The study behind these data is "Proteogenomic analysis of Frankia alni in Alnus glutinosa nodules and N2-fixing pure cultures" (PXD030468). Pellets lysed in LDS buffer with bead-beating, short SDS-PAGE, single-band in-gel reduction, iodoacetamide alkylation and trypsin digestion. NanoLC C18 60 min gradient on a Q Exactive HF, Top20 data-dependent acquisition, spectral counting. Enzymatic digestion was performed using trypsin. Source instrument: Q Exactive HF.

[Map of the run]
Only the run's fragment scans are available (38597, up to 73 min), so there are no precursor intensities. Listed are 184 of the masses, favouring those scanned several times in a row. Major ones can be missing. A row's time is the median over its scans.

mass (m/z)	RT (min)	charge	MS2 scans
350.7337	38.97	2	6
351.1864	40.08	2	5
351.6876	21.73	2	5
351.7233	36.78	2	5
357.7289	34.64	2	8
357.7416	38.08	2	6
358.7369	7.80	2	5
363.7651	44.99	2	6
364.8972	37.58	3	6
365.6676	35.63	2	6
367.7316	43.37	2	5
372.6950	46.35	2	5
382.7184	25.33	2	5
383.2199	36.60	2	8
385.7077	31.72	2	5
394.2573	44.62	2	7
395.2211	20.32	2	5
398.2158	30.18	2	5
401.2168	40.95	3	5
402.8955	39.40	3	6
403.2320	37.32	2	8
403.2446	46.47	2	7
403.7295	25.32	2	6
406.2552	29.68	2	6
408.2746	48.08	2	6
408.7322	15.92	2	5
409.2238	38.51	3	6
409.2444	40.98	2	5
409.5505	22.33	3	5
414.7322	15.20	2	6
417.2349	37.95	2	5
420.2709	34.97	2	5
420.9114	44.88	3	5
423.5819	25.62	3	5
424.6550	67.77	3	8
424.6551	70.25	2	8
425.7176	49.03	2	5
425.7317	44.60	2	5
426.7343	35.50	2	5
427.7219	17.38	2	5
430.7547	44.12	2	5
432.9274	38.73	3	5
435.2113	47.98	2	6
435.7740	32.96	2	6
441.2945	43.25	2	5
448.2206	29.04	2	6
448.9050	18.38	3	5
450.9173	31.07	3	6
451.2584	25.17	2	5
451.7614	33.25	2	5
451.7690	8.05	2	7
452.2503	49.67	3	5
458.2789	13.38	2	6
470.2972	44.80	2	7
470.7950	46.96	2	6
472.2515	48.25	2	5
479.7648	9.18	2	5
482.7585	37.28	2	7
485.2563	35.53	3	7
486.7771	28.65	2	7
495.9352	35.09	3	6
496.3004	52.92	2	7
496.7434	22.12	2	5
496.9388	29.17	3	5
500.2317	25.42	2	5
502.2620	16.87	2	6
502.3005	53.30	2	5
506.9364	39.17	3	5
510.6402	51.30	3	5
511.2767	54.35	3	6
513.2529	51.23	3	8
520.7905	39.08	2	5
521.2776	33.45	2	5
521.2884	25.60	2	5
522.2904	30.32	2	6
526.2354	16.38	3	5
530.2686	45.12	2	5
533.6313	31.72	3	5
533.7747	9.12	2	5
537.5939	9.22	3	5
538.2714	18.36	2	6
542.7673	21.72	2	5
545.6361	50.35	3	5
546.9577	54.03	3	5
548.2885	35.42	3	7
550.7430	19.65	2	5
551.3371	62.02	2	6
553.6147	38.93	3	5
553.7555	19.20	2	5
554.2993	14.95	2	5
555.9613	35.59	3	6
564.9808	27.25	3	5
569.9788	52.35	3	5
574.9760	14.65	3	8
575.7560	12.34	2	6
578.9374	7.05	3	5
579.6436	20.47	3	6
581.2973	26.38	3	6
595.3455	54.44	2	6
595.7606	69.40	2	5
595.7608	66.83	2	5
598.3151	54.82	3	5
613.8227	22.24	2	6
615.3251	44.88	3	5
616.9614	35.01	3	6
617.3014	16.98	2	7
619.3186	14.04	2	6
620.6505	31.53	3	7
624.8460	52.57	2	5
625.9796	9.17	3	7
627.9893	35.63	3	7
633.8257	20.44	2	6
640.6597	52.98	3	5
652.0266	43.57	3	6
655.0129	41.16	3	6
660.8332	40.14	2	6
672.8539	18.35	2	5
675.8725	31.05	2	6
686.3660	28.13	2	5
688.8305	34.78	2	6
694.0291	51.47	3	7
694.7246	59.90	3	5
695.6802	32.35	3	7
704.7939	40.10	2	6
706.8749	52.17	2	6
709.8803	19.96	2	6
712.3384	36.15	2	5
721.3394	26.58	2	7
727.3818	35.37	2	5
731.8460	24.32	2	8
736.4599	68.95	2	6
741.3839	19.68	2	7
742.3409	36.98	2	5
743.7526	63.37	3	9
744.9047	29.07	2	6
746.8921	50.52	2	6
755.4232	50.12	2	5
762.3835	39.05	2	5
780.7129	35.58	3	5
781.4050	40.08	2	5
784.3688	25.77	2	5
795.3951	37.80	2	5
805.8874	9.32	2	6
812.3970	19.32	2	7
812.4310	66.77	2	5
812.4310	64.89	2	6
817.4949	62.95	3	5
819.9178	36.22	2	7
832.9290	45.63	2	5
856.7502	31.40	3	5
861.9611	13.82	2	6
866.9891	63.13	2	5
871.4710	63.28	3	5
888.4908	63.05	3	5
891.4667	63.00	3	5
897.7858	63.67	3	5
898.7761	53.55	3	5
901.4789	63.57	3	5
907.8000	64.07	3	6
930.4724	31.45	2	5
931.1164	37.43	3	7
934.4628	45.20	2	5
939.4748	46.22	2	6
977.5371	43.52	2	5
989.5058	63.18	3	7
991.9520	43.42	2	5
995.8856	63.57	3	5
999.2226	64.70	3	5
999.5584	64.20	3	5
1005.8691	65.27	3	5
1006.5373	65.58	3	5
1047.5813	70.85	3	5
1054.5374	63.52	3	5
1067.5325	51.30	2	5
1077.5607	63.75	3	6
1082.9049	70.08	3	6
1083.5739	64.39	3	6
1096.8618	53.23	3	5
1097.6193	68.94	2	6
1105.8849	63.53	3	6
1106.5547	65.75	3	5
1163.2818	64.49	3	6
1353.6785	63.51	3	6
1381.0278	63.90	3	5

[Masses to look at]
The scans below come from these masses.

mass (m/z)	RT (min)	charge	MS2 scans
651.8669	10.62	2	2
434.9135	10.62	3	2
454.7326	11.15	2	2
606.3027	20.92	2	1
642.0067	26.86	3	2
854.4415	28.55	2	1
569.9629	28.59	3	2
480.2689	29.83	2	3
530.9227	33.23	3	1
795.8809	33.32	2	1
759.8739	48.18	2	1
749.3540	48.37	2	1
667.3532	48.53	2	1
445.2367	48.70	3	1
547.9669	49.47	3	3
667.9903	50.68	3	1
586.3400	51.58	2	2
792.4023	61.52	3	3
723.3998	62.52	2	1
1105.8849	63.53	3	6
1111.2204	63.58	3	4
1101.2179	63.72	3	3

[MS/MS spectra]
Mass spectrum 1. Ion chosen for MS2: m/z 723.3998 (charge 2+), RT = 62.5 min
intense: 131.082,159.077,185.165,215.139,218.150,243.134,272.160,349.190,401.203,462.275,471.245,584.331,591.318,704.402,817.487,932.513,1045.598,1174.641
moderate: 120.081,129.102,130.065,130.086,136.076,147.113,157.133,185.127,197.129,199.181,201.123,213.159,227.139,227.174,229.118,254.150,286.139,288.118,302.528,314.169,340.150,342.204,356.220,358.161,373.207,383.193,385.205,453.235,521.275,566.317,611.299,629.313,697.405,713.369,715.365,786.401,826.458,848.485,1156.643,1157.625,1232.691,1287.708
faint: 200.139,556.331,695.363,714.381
Match: SALELDLLEIMAK, probability 50%; SALELDLLELMAK, probability 50%
The sequence fits with Ile and with Leu.
Ion assignments, assuming the first: 129.102 [y1-H2O], 130.086 [y1-NH3], 131.082 [a2], 147.113 [y1], 157.133 [internal AL-CO], 159.077 [b2], 185.127 [internal AL], 199.181 [internal LL-CO], 200.139 [y2-H2O], 201.123 [y2-NH3], 215.139 [internal LE-CO], 218.150 [y2], 227.174 [internal LL], 229.118 [internal LD], 243.134 [internal LE], 254.150 [b3-H2O], 272.160 [b3], 314.169 [internal ALE], 340.150 [internal ELD-H2O], 342.204 [internal LDL], 349.190 [y3], 356.220 [internal LEL], 358.161 [internal ELD], 373.207 [a4], 383.193 [b4-H2O], 401.203 [b4], 462.275 [y4], 471.245 [internal LELD], 591.318 [y5], 611.299 [b6-H2O], 629.313 [b6], 704.402 [y6], 817.487 [y7], 932.513 [y8], 1045.598 [y9], 1174.641 [y10]

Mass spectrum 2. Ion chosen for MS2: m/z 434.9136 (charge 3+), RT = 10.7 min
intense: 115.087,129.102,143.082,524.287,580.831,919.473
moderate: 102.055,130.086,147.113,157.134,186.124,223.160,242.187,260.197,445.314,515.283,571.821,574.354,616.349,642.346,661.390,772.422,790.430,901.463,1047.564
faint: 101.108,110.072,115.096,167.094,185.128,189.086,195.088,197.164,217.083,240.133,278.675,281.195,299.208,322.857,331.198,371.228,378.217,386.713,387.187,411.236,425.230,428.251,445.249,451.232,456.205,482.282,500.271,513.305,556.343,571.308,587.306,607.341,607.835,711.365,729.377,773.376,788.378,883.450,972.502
Match: AAIKEESEGKLK, probability 99%
Ion assignments: 101.108 [immonium K], 102.055 [immonium E], 115.087 [a2], 129.102 [y1-H2O], 130.086 [y1-NH3], 143.082 [b2], 147.113 [y1], 157.134 [internal AI-CO], 185.128 [internal AI], 186.124 [internal GK], 189.086 [internal ES-CO], 217.083 [internal ES], 223.160 [y4++], 242.187 [y2-H2O], 260.197 [y2], 278.675 [y5-H2O++], 299.208 [internal GKL], 331.198 [y6++], 371.228 [internal IKE], 386.713 [y7-H2O++], 387.187 [internal KEE], 411.236 [y11+++], 428.251 [internal EGKL], 445.314 [y4], 451.232 [y8-H2O++], 500.271 [internal IKEE], 513.305 [b5], 515.283 [y9-H2O++], 524.287 [y9++], 556.343 [y5-H2O], 571.821 [y10-H2O++], 574.354 [y5], 580.831 [y10++], 607.341 [y11-H2O++], 607.835 [y11-NH3++], 616.349 [y11++], 642.346 [b6], 661.390 [y6], 711.365 [b7-H2O], 729.377 [b7], 772.422 [y7-H2O], 790.430 [y7], 901.463 [y8-H2O], 919.473 [y8], 1047.564 [y9]

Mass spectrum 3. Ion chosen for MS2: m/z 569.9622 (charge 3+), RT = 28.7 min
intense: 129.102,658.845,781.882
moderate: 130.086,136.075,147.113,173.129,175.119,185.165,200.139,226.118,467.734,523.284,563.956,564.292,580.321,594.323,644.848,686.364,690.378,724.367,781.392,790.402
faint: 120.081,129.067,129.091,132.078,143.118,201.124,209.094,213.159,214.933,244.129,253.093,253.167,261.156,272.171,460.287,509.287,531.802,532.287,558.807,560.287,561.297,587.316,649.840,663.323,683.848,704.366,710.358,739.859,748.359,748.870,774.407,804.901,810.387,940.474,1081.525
Match: VIERFEKE(+14.02)AAEMNK, probability 60%; VIERFEK(+14.02)EAAEMNK, probability 25%
These differ only in where the modification sits.
Ion assignments, assuming the first: 120.081 [immonium F], 129.102 [y1-H2O], 130.086 [y1-NH3], 147.113 [y1], 185.165 [a2], 213.159 [b2], 244.129 [y2-NH3], 261.156 [y2], 467.734 [y8++], 523.284 [b8++], 558.807 [b9++], 563.956 [parent-H2O+++], 564.292 [parent-NH3+++], 594.323 [b10++], 649.840 [b11-H2O++], 658.845 [b11++], 663.323 [y6], 683.848 [y11++], 724.367 [b12++], 739.859 [y12-NH3++], 748.359 [y12++], 774.407 [b6], 781.392 [b13++], 804.901 [y13++]

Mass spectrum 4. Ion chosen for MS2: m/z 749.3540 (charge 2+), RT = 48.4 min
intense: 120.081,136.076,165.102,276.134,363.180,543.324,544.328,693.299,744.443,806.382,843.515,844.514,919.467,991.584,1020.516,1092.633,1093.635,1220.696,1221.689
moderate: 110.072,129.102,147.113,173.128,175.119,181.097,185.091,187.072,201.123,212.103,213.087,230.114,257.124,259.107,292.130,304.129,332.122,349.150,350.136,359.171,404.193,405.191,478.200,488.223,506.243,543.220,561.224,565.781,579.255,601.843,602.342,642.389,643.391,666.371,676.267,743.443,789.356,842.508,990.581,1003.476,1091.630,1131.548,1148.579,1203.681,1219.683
Match: EGYQTLLNTDMGR, probability 99%
Ion assignments: 136.076 [immonium Y], 175.119 [y1], 187.072 [b2], 332.122 [b3-H2O], 349.150 [internal GYQ], 350.136 [b3], 363.180 [y3], 478.200 [b4], 561.224 [b5-H2O], 565.781 [y10-H2O++], 579.255 [y5], 676.267 [y6-NH3], 693.299 [y6], 789.356 [y7-NH3], 806.382 [y7], 919.467 [b8], 1003.476 [b9-NH3], 1020.516 [b9], 1131.548 [y10-NH3], 1148.579 [y10]

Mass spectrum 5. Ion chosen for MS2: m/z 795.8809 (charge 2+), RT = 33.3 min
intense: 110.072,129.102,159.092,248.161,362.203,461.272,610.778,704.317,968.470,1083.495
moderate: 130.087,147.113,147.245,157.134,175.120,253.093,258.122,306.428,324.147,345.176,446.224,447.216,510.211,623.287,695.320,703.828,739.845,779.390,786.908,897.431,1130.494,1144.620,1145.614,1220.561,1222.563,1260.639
Match: LAWHDAGTYDVNTK, probability 99%
Ion assignments: 110.072 [immonium H], 129.102 [y1-H2O], 130.087 [y1-NH3], 147.113 [y1], 157.134 [a2], 159.092 [immonium W], 248.161 [y2], 253.093 [internal HD], 258.122 [internal AW], 324.147 [internal WH], 345.176 [y3-NH3], 362.203 [y3], 461.272 [y4], 510.211 [internal AWHD], 610.778 [y11++], 623.287 [b5], 703.828 [y12++], 897.431 [y8], 968.470 [y9], 1083.495 [y10], 1130.494 [b10], 1220.561 [y11]

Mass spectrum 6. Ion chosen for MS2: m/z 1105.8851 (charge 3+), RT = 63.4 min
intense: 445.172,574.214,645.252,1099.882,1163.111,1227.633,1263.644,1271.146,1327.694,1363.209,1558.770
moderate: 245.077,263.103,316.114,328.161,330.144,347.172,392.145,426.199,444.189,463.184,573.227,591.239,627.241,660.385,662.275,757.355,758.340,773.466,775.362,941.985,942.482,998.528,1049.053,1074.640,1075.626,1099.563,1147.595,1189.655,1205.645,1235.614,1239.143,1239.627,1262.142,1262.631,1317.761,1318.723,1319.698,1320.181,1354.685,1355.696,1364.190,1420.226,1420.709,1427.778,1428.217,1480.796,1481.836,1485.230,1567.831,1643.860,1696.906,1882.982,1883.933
Match: no reliable match

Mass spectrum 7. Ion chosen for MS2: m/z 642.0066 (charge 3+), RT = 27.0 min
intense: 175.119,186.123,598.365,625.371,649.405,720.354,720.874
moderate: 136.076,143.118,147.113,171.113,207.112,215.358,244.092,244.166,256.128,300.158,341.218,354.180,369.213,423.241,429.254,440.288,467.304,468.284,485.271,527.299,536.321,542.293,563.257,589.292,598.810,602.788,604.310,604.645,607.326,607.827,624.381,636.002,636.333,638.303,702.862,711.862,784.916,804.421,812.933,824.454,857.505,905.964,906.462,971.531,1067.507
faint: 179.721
Match: LGEGKPENQNHAIIFTR, probability 90%
Ion assignments: 143.118 [a2], 171.113 [b2], 175.119 [y1], 244.092 [internal GEG], 300.158 [b3], 423.241 [y3], 429.254 [y7++], 485.271 [b5], 536.321 [y4], 542.293 [y14+++], 598.810 [y10-NH3++], 602.788 [b11++], 604.310 [y16+++], 604.645 [y16+++ isotope], 607.326 [y10++], 607.827 [y10++ isotope], 636.002 [parent-H2O+++], 636.333 [parent-NH3+++], 638.303 [b12++], 649.405 [y5], 711.862 [y12-NH3++], 804.421 [y14-NH3++], 812.933 [y14++], 857.505 [y7], 905.964 [y16++], 971.531 [y8], 1067.507 [b10]

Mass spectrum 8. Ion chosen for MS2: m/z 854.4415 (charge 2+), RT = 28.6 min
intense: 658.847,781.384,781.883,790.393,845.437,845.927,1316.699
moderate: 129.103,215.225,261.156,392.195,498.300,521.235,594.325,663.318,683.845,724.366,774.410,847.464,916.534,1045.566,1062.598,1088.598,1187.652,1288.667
Match: VIERFEK(+14.02)EAAEMNK, probability 45%; VIERFEKE(+14.02)AAEMNK, probability 35%; VIERFE(+14.02)KEAAEMNK, probability 5%
These differ only in where the modification sits.
Ion assignments, assuming the first: 129.103 [y1-H2O], 261.156 [y2], 392.195 [y3], 498.300 [b4], 521.235 [y4], 594.325 [b10++], 658.847 [b11++], 663.318 [y6], 683.845 [y11++], 724.366 [b12++], 774.410 [b6], 781.384 [b13++], 781.883 [b13++ isotope], 845.437 [parent-H2O++], 845.927 [parent-NH3++], 916.534 [b7], 1045.566 [b8], 1187.652 [b10], 1316.699 [b11]

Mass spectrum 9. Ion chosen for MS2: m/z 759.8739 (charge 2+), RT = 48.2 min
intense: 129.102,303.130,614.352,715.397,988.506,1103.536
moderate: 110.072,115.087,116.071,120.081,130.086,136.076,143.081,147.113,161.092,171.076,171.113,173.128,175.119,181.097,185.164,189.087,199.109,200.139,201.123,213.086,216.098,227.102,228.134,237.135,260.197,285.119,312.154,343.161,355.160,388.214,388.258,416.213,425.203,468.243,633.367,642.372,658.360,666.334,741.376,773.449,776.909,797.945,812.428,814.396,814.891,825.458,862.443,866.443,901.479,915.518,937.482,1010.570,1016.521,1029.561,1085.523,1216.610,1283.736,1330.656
Match: STNLDSWTPEQLK, probability 99%
Ion assignments: 129.102 [y1-H2O], 130.086 [y1-NH3], 147.113 [y1], 161.092 [a2], 171.076 [b2-H2O], 171.113 [internal TP-CO], 181.097 [internal TP-H2O], 189.087 [b2], 199.109 [internal TP], 200.139 [internal NL-CO], 216.098 [internal TN], 227.102 [internal PE], 228.134 [internal NL], 260.197 [y2], 285.119 [b3-H2O], 303.130 [b3], 343.161 [internal NLD], 355.160 [internal PEQ], 388.258 [y3], 416.213 [b4], 468.243 [internal PEQL], 614.352 [y5], 715.397 [y6], 901.479 [y7], 988.506 [y8], 1085.523 [y9-H2O], 1103.536 [y9], 1216.610 [y10], 1330.656 [y11]

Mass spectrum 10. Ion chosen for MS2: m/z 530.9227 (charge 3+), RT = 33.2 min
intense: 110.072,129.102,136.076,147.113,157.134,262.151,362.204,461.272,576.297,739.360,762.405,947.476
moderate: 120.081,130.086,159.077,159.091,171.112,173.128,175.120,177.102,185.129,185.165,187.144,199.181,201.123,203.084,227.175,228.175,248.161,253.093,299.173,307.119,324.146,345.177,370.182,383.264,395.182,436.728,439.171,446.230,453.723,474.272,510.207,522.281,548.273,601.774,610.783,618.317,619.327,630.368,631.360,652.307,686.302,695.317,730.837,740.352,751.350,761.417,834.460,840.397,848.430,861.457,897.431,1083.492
Same neutral mass as scan 5, in a different charge state and at about the same time. Shared peaks include scan 5's y1, y2, y3, y4, y8, y10 and y11++.
Match: LAWHDAGTYDVNTK, probability 99%
Ion assignments: 110.072 [immonium H], 129.102 [y1-H2O], 130.086 [y1-NH3], 136.076 [immonium Y], 147.113 [y1], 157.134 [a2], 159.077 [internal GT], 159.091 [immonium W], 185.129 [b2], 248.161 [y2], 253.093 [internal HD], 324.146 [internal WH], 345.177 [y3-NH3], 362.204 [y3], 370.182 [y6++], 395.182 [internal AWH], 439.171 [internal WHD], 461.272 [y4], 510.207 [internal AWHD], 576.297 [y5], 601.774 [y11-H2O++], 610.783 [y11++], 739.360 [y6], 751.350 [b7], 840.397 [y7], 897.431 [y8], 1083.492 [y10]

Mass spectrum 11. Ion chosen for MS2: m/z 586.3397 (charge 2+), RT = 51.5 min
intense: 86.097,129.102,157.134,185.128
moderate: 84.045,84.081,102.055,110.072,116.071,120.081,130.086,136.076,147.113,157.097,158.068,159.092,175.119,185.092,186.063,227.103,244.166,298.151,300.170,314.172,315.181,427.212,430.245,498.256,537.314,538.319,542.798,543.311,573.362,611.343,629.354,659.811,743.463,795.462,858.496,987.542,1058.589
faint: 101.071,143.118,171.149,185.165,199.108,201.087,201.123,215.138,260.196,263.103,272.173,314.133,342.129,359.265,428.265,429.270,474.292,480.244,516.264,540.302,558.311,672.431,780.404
Match: IAETTIIWKP, probability 50%; IAETTILWKP, probability 50%
The sequence fits with Ile and with Leu.
Ion assignments, assuming the first: 84.045 [immonium E-H2O], 84.081 [immonium K-NH3], 86.097 [immonium L/I], 102.055 [immonium E], 116.071 [y1], 157.134 [a2], 159.092 [immonium W], 185.128 [b2], 201.087 [internal AE], 215.138 [internal TI], 244.166 [y2], 300.170 [internal IW], 314.172 [b3], 315.181 [internal WK], 428.265 [internal IWK], 429.270 [internal TTII], 430.245 [y3], 498.256 [b5-H2O], 516.264 [b5], 611.343 [b6-H2O], 629.354 [b6], 987.542 [y8], 1058.589 [y9]

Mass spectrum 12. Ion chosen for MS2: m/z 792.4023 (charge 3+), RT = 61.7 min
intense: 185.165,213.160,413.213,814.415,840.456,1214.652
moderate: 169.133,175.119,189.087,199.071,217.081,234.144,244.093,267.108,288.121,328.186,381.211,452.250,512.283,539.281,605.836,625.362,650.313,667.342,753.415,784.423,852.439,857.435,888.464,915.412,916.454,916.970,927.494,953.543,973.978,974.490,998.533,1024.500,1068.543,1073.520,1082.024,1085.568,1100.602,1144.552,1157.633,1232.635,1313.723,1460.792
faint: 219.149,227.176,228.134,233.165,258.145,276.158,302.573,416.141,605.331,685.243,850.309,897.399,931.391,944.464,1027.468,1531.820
Match: unknown

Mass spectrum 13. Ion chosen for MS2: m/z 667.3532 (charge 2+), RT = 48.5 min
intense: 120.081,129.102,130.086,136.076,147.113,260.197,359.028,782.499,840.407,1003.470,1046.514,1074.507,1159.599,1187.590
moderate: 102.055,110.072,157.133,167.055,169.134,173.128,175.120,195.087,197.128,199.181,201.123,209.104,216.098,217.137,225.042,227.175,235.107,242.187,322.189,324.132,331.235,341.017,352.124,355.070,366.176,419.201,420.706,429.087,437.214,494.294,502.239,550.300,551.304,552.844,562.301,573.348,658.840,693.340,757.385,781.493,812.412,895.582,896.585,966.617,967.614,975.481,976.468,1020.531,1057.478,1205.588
Match: RYLEMFYALK, probability 65%; RYIEMFYALK, probability 35%
The sequence fits with Ile and with Leu.
Ion assignments, assuming the first: 102.055 [immonium E], 120.081 [immonium F], 129.102 [y1-H2O], 130.086 [y1-NH3], 136.076 [immonium Y], 147.113 [y1], 235.107 [internal YA], 242.187 [y2-H2O], 260.197 [y2], 331.235 [y3], 420.706 [b6++], 494.294 [y4], 502.239 [b7++], 562.301 [b4], 658.840 [parent-NH3++], 693.340 [b5], 812.412 [a6], 840.407 [b6], 975.481 [a7], 1003.470 [b7], 1046.514 [a8], 1057.478 [b8-NH3], 1074.507 [b8], 1159.599 [a9], 1187.590 [b9]

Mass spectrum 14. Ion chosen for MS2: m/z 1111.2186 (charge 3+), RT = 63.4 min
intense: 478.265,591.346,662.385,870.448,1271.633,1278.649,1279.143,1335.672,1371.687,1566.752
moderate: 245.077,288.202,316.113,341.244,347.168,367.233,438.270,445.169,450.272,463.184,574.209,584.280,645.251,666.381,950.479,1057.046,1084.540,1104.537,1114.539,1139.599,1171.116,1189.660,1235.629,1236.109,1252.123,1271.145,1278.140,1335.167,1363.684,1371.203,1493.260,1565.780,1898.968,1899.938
Match: QAFDEAISELDTLGEESYKDSTLIM(+15.99)QLLR, probability 80%
Ion assignments: 288.202 [y2], 316.113 [internal DEA], 347.168 [b3], 445.169 [b4-NH3], 463.184 [internal AFDE], 574.209 [b5-NH3], 645.251 [b6-NH3], 1057.046 [y18++], 1104.537 [b10], 1114.539 [y19++], 1171.116 [y20++], 1235.629 [y21++], 1279.143 [y22++], 1335.672 [y23++], 1371.203 [y24++], 1493.260 [y26++], 1566.752 [y27++], 1898.968 [y16]

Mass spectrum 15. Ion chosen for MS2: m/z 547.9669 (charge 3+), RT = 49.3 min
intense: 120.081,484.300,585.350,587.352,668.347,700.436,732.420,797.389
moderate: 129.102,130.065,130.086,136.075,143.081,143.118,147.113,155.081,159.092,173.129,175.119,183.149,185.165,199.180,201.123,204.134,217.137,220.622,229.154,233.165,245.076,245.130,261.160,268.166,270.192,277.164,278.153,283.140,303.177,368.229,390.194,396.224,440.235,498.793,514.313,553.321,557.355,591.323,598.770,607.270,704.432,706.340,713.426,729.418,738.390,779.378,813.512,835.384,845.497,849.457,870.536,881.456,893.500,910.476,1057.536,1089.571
Match: RIPFAFLEDIHQR, probability 99%
Ion assignments: 120.081 [immonium F], 175.119 [y1], 220.622 [y3++], 233.165 [internal FL-CO], 245.076 [internal ED], 245.130 [internal PF], 261.160 [internal FL], 270.192 [b2], 277.164 [y4++], 303.177 [y2], 390.194 [y6-H2O++], 440.235 [y3], 514.313 [b4], 553.321 [y4], 557.355 [a5], 585.350 [b5], 668.347 [y5], 732.420 [b6], 779.378 [y6-H2O], 797.389 [y6], 845.497 [b7], 910.476 [y7], 1057.536 [y8], 1089.571 [b9]

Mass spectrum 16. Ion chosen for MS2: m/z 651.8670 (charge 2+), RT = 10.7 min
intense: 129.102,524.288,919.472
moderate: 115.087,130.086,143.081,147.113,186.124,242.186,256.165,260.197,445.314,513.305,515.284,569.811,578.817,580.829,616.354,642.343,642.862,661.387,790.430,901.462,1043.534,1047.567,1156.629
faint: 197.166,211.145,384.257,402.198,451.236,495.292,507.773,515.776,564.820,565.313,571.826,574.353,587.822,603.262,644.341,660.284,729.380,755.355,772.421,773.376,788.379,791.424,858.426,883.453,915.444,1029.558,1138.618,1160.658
The same neutral mass as scan 2, at another charge and at about the same time. Recurring here: that scan's y5, y6, y7, y8, y9, y9++, y10++ and y11++.
Match: AAIKEESEGKLK, probability 99%
Ion assignments: 115.087 [a2], 129.102 [y1-H2O], 130.086 [y1-NH3], 143.081 [b2], 147.113 [y1], 186.124 [internal GK], 242.186 [y2-H2O], 256.165 [b3], 260.197 [y2], 384.257 [b4], 402.198 [internal SEGK], 445.314 [y4], 451.236 [y8-H2O++], 495.292 [b5-H2O], 513.305 [b5], 515.284 [y9-H2O++], 515.776 [y9-NH3++], 524.288 [y9++], 569.811 [b11-H2O++], 571.826 [y10-H2O++], 574.353 [y5], 578.817 [b11++], 580.829 [y10++], 616.354 [y11++], 642.343 [b6], 642.862 [parent-H2O++], 661.387 [y6], 729.380 [b7], 772.421 [y7-H2O], 790.430 [y7], 858.426 [b8], 901.462 [y8-H2O], 915.444 [b9], 919.472 [y8], 1029.558 [y9-H2O], 1043.534 [b10], 1047.567 [y9], 1138.618 [b11-H2O], 1156.629 [b11], 1160.658 [y10]

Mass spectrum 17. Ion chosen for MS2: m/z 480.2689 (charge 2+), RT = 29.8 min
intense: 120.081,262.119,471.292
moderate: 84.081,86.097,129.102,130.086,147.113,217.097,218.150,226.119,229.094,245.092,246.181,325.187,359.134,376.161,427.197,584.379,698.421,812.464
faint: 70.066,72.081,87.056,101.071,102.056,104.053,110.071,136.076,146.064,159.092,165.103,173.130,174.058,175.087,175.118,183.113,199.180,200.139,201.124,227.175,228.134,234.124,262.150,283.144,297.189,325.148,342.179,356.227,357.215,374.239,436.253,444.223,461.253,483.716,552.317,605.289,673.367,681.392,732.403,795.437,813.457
Match: FNNIPQVK, probability 99%
Ion assignments: 70.066 [immonium P], 72.081 [immonium V], 84.081 [immonium K-NH3], 86.097 [immonium L/I], 87.056 [immonium N], 101.071 [immonium Q], 120.081 [immonium F], 129.102 [y1-H2O], 130.086 [y1-NH3], 147.113 [y1], 200.139 [internal NI-CO], 226.119 [internal PQ], 228.134 [internal NI], 229.094 [internal NN], 234.124 [a2], 245.092 [b2-NH3], 246.181 [y2], 262.119 [b2], 325.187 [internal NIP], 342.179 [internal NNI], 356.227 [y3-H2O], 357.215 [y3-NH3], 359.134 [b3-NH3], 374.239 [y3], 376.161 [b3], 471.292 [y4], 584.379 [y5], 681.392 [y6-NH3], 698.421 [y6], 795.437 [y7-NH3], 812.464 [y7]

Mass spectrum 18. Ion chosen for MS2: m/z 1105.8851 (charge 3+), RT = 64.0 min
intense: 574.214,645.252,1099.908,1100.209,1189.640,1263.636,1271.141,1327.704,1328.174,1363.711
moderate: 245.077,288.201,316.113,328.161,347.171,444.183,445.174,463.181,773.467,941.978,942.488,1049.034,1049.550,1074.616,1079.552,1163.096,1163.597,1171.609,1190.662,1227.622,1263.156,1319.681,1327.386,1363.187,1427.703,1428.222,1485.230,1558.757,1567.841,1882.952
Match: no reliable match

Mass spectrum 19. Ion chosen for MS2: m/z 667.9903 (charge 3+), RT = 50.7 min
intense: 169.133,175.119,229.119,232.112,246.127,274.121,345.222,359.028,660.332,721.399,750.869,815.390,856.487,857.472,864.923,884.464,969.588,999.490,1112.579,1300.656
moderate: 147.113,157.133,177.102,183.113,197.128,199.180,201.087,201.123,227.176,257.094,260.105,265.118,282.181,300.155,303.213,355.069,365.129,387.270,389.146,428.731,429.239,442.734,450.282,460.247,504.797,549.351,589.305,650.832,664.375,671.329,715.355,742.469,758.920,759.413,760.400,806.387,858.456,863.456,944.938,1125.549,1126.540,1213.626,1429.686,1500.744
Match: IC(+57.02)VEAESTLDYGDVFKR, probability 99%
Ion assignments: 175.119 [y1], 201.087 [internal EA], 201.123 [internal VE-CO], 229.119 [internal VE], 232.112 [internal C(+57.02)V-CO], 246.127 [a2], 260.105 [internal C(+57.02)V], 274.121 [b2], 300.155 [internal VEA], 303.213 [y2], 389.146 [internal C(+57.02)VE], 442.734 [y7++], 450.282 [y3], 549.351 [y4], 650.832 [y11++], 664.375 [y5], 715.355 [y12++], 721.399 [y6], 750.869 [y13++], 806.387 [y14-H2O++], 815.390 [y14++], 864.923 [y15++], 884.464 [y7], 944.938 [y16++], 999.490 [y8], 1112.579 [y9], 1213.626 [y10], 1300.656 [y11], 1429.686 [y12], 1500.744 [y13]

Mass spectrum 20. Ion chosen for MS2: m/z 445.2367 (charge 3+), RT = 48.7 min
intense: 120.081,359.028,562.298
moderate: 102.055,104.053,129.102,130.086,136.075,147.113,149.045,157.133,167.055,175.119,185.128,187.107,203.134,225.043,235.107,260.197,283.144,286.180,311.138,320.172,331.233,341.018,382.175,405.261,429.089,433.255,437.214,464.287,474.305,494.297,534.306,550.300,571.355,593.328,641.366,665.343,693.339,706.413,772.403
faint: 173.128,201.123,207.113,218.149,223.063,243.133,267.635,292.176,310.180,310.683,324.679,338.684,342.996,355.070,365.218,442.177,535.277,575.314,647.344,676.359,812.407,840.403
Match: RYLEMFYALK, probability 65%; RYIEMFYALK, probability 35%
The sequence fits with Ile and with Leu.
Ion assignments, assuming the first: 102.055 [immonium E], 104.053 [immonium M], 120.081 [immonium F], 129.102 [y1-H2O], 130.086 [y1-NH3], 136.075 [immonium Y], 147.113 [y1], 157.133 [internal AL-CO], 185.128 [internal AL], 207.113 [internal YA-CO], 235.107 [internal YA], 243.133 [internal LE], 260.197 [y2], 283.144 [internal FY-CO], 292.176 [a2], 311.138 [internal FY], 320.172 [b2], 331.233 [y3], 382.175 [internal FYA], 405.261 [a3], 433.255 [b3], 442.177 [internal MFY], 494.297 [y4], 534.306 [a4], 562.298 [b4], 641.366 [y5], 665.343 [a5], 693.339 [b5], 772.403 [y6], 812.407 [a6], 840.403 [b6]

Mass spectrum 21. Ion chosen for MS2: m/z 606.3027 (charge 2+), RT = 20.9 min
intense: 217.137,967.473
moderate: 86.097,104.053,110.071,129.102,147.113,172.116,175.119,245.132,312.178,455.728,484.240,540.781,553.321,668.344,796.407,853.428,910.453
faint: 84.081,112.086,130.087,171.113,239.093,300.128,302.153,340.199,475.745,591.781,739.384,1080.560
Match: MLGGGGADGAIHR, probability 99%
Ion assignments: 86.097 [immonium L/I], 104.053 [immonium M], 110.071 [immonium H], 112.086 [immonium R-NH3], 171.113 [internal LG], 175.119 [y1], 217.137 [a2], 245.132 [b2], 302.153 [b3], 312.178 [y2], 455.728 [y10++], 484.240 [y11++], 540.781 [y12++], 553.321 [y5], 668.344 [y6], 739.384 [y7], 796.407 [y8], 853.428 [y9], 910.453 [y10], 967.473 [y11], 1080.560 [y12]

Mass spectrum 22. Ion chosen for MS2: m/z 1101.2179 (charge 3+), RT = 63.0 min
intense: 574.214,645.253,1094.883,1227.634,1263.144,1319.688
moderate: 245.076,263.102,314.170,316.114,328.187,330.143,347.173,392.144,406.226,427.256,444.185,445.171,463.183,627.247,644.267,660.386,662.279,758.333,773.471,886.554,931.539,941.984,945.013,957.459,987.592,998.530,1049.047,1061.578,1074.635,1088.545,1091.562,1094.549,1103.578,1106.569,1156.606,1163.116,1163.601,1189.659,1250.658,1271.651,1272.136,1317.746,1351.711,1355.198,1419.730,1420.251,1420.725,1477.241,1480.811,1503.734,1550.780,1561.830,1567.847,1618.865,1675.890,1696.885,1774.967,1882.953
Match: QAFDEAISELDSLGEESYKDSTLIMQLLR, probability 90%
Ion assignments: 314.170 [internal EAI], 316.114 [internal DEA], 330.143 [b3-NH3], 347.173 [b3], 392.144 [internal FDE], 444.185 [b4-H2O], 445.171 [b4-NH3], 463.183 [internal AFDE], 574.214 [b5-NH3], 644.267 [b6-H2O], 645.253 [b6-NH3], 660.386 [y5], 662.279 [b6], 758.333 [b7-NH3], 773.471 [y6], 886.554 [y7], 941.984 [y16++], 987.592 [y8], 998.530 [y17++], 1074.635 [y9], 1189.659 [y10], 1317.746 [y11], 1420.725 [y25++], 1480.811 [y12], 1567.847 [y13], 1696.885 [y14], 1882.953 [y16]

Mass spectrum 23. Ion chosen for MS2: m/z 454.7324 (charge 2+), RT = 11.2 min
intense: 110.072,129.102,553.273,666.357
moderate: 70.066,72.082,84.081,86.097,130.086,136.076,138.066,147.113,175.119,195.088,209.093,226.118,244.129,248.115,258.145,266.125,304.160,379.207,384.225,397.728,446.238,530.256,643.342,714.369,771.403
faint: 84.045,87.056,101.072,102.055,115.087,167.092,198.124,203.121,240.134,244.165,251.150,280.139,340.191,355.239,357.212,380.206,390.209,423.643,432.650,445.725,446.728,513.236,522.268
Match: HGALPEER, probability 99%
Ion assignments: 70.066 [immonium P], 84.045 [immonium E-H2O], 86.097 [immonium L/I], 102.055 [immonium E], 110.072 [immonium H], 167.092 [a2], 175.119 [y1], 195.088 [b2], 248.115 [b3-H2O], 266.125 [b3], 304.160 [y2], 379.207 [b4], 445.725 [parent-H2O++], 513.236 [y4-NH3], 530.256 [y4], 643.342 [y5], 714.369 [y6], 771.403 [y7]

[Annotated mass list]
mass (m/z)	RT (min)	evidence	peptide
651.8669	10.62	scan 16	AAIKEESEGKLK
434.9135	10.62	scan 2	AAIKEESEGKLK
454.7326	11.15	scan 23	HGALPEER
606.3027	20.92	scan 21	MLGGGGADGAIHR
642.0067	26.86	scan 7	LGEGKPENQNHAIIFTR
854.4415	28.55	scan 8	VIERFEK(+14.02)EAAEMNK (site uncertain)
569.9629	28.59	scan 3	VIERFEKE(+14.02)AAEMNK (site uncertain)
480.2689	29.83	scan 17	FNNIPQVK
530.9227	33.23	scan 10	LAWHDAGTYDVNTK
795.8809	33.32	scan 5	LAWHDAGTYDVNTK
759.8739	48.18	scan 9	STNLDSWTPEQLK
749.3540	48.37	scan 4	EGYQTLLNTDMGR
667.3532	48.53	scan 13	RYLEMFYALK (I or L uncertain)
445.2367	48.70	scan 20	RYLEMFYALK (I or L uncertain)
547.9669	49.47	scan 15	RIPFAFLEDIHQR
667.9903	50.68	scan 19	IC(+57.02)VEAESTLDYGDVFKR
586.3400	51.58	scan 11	IAETTIIWKP (I or L uncertain)
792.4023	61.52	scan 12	not assigned
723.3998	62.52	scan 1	SALELDLLEIMAK (I or L uncertain)
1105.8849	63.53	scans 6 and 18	not assigned
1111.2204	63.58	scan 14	QAFDEAISELDTLGEESYKDSTLIM(+15.99)QLLR (uncertain)
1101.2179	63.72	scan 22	QAFDEAISELDSLGEESYKDSTLIMQLLR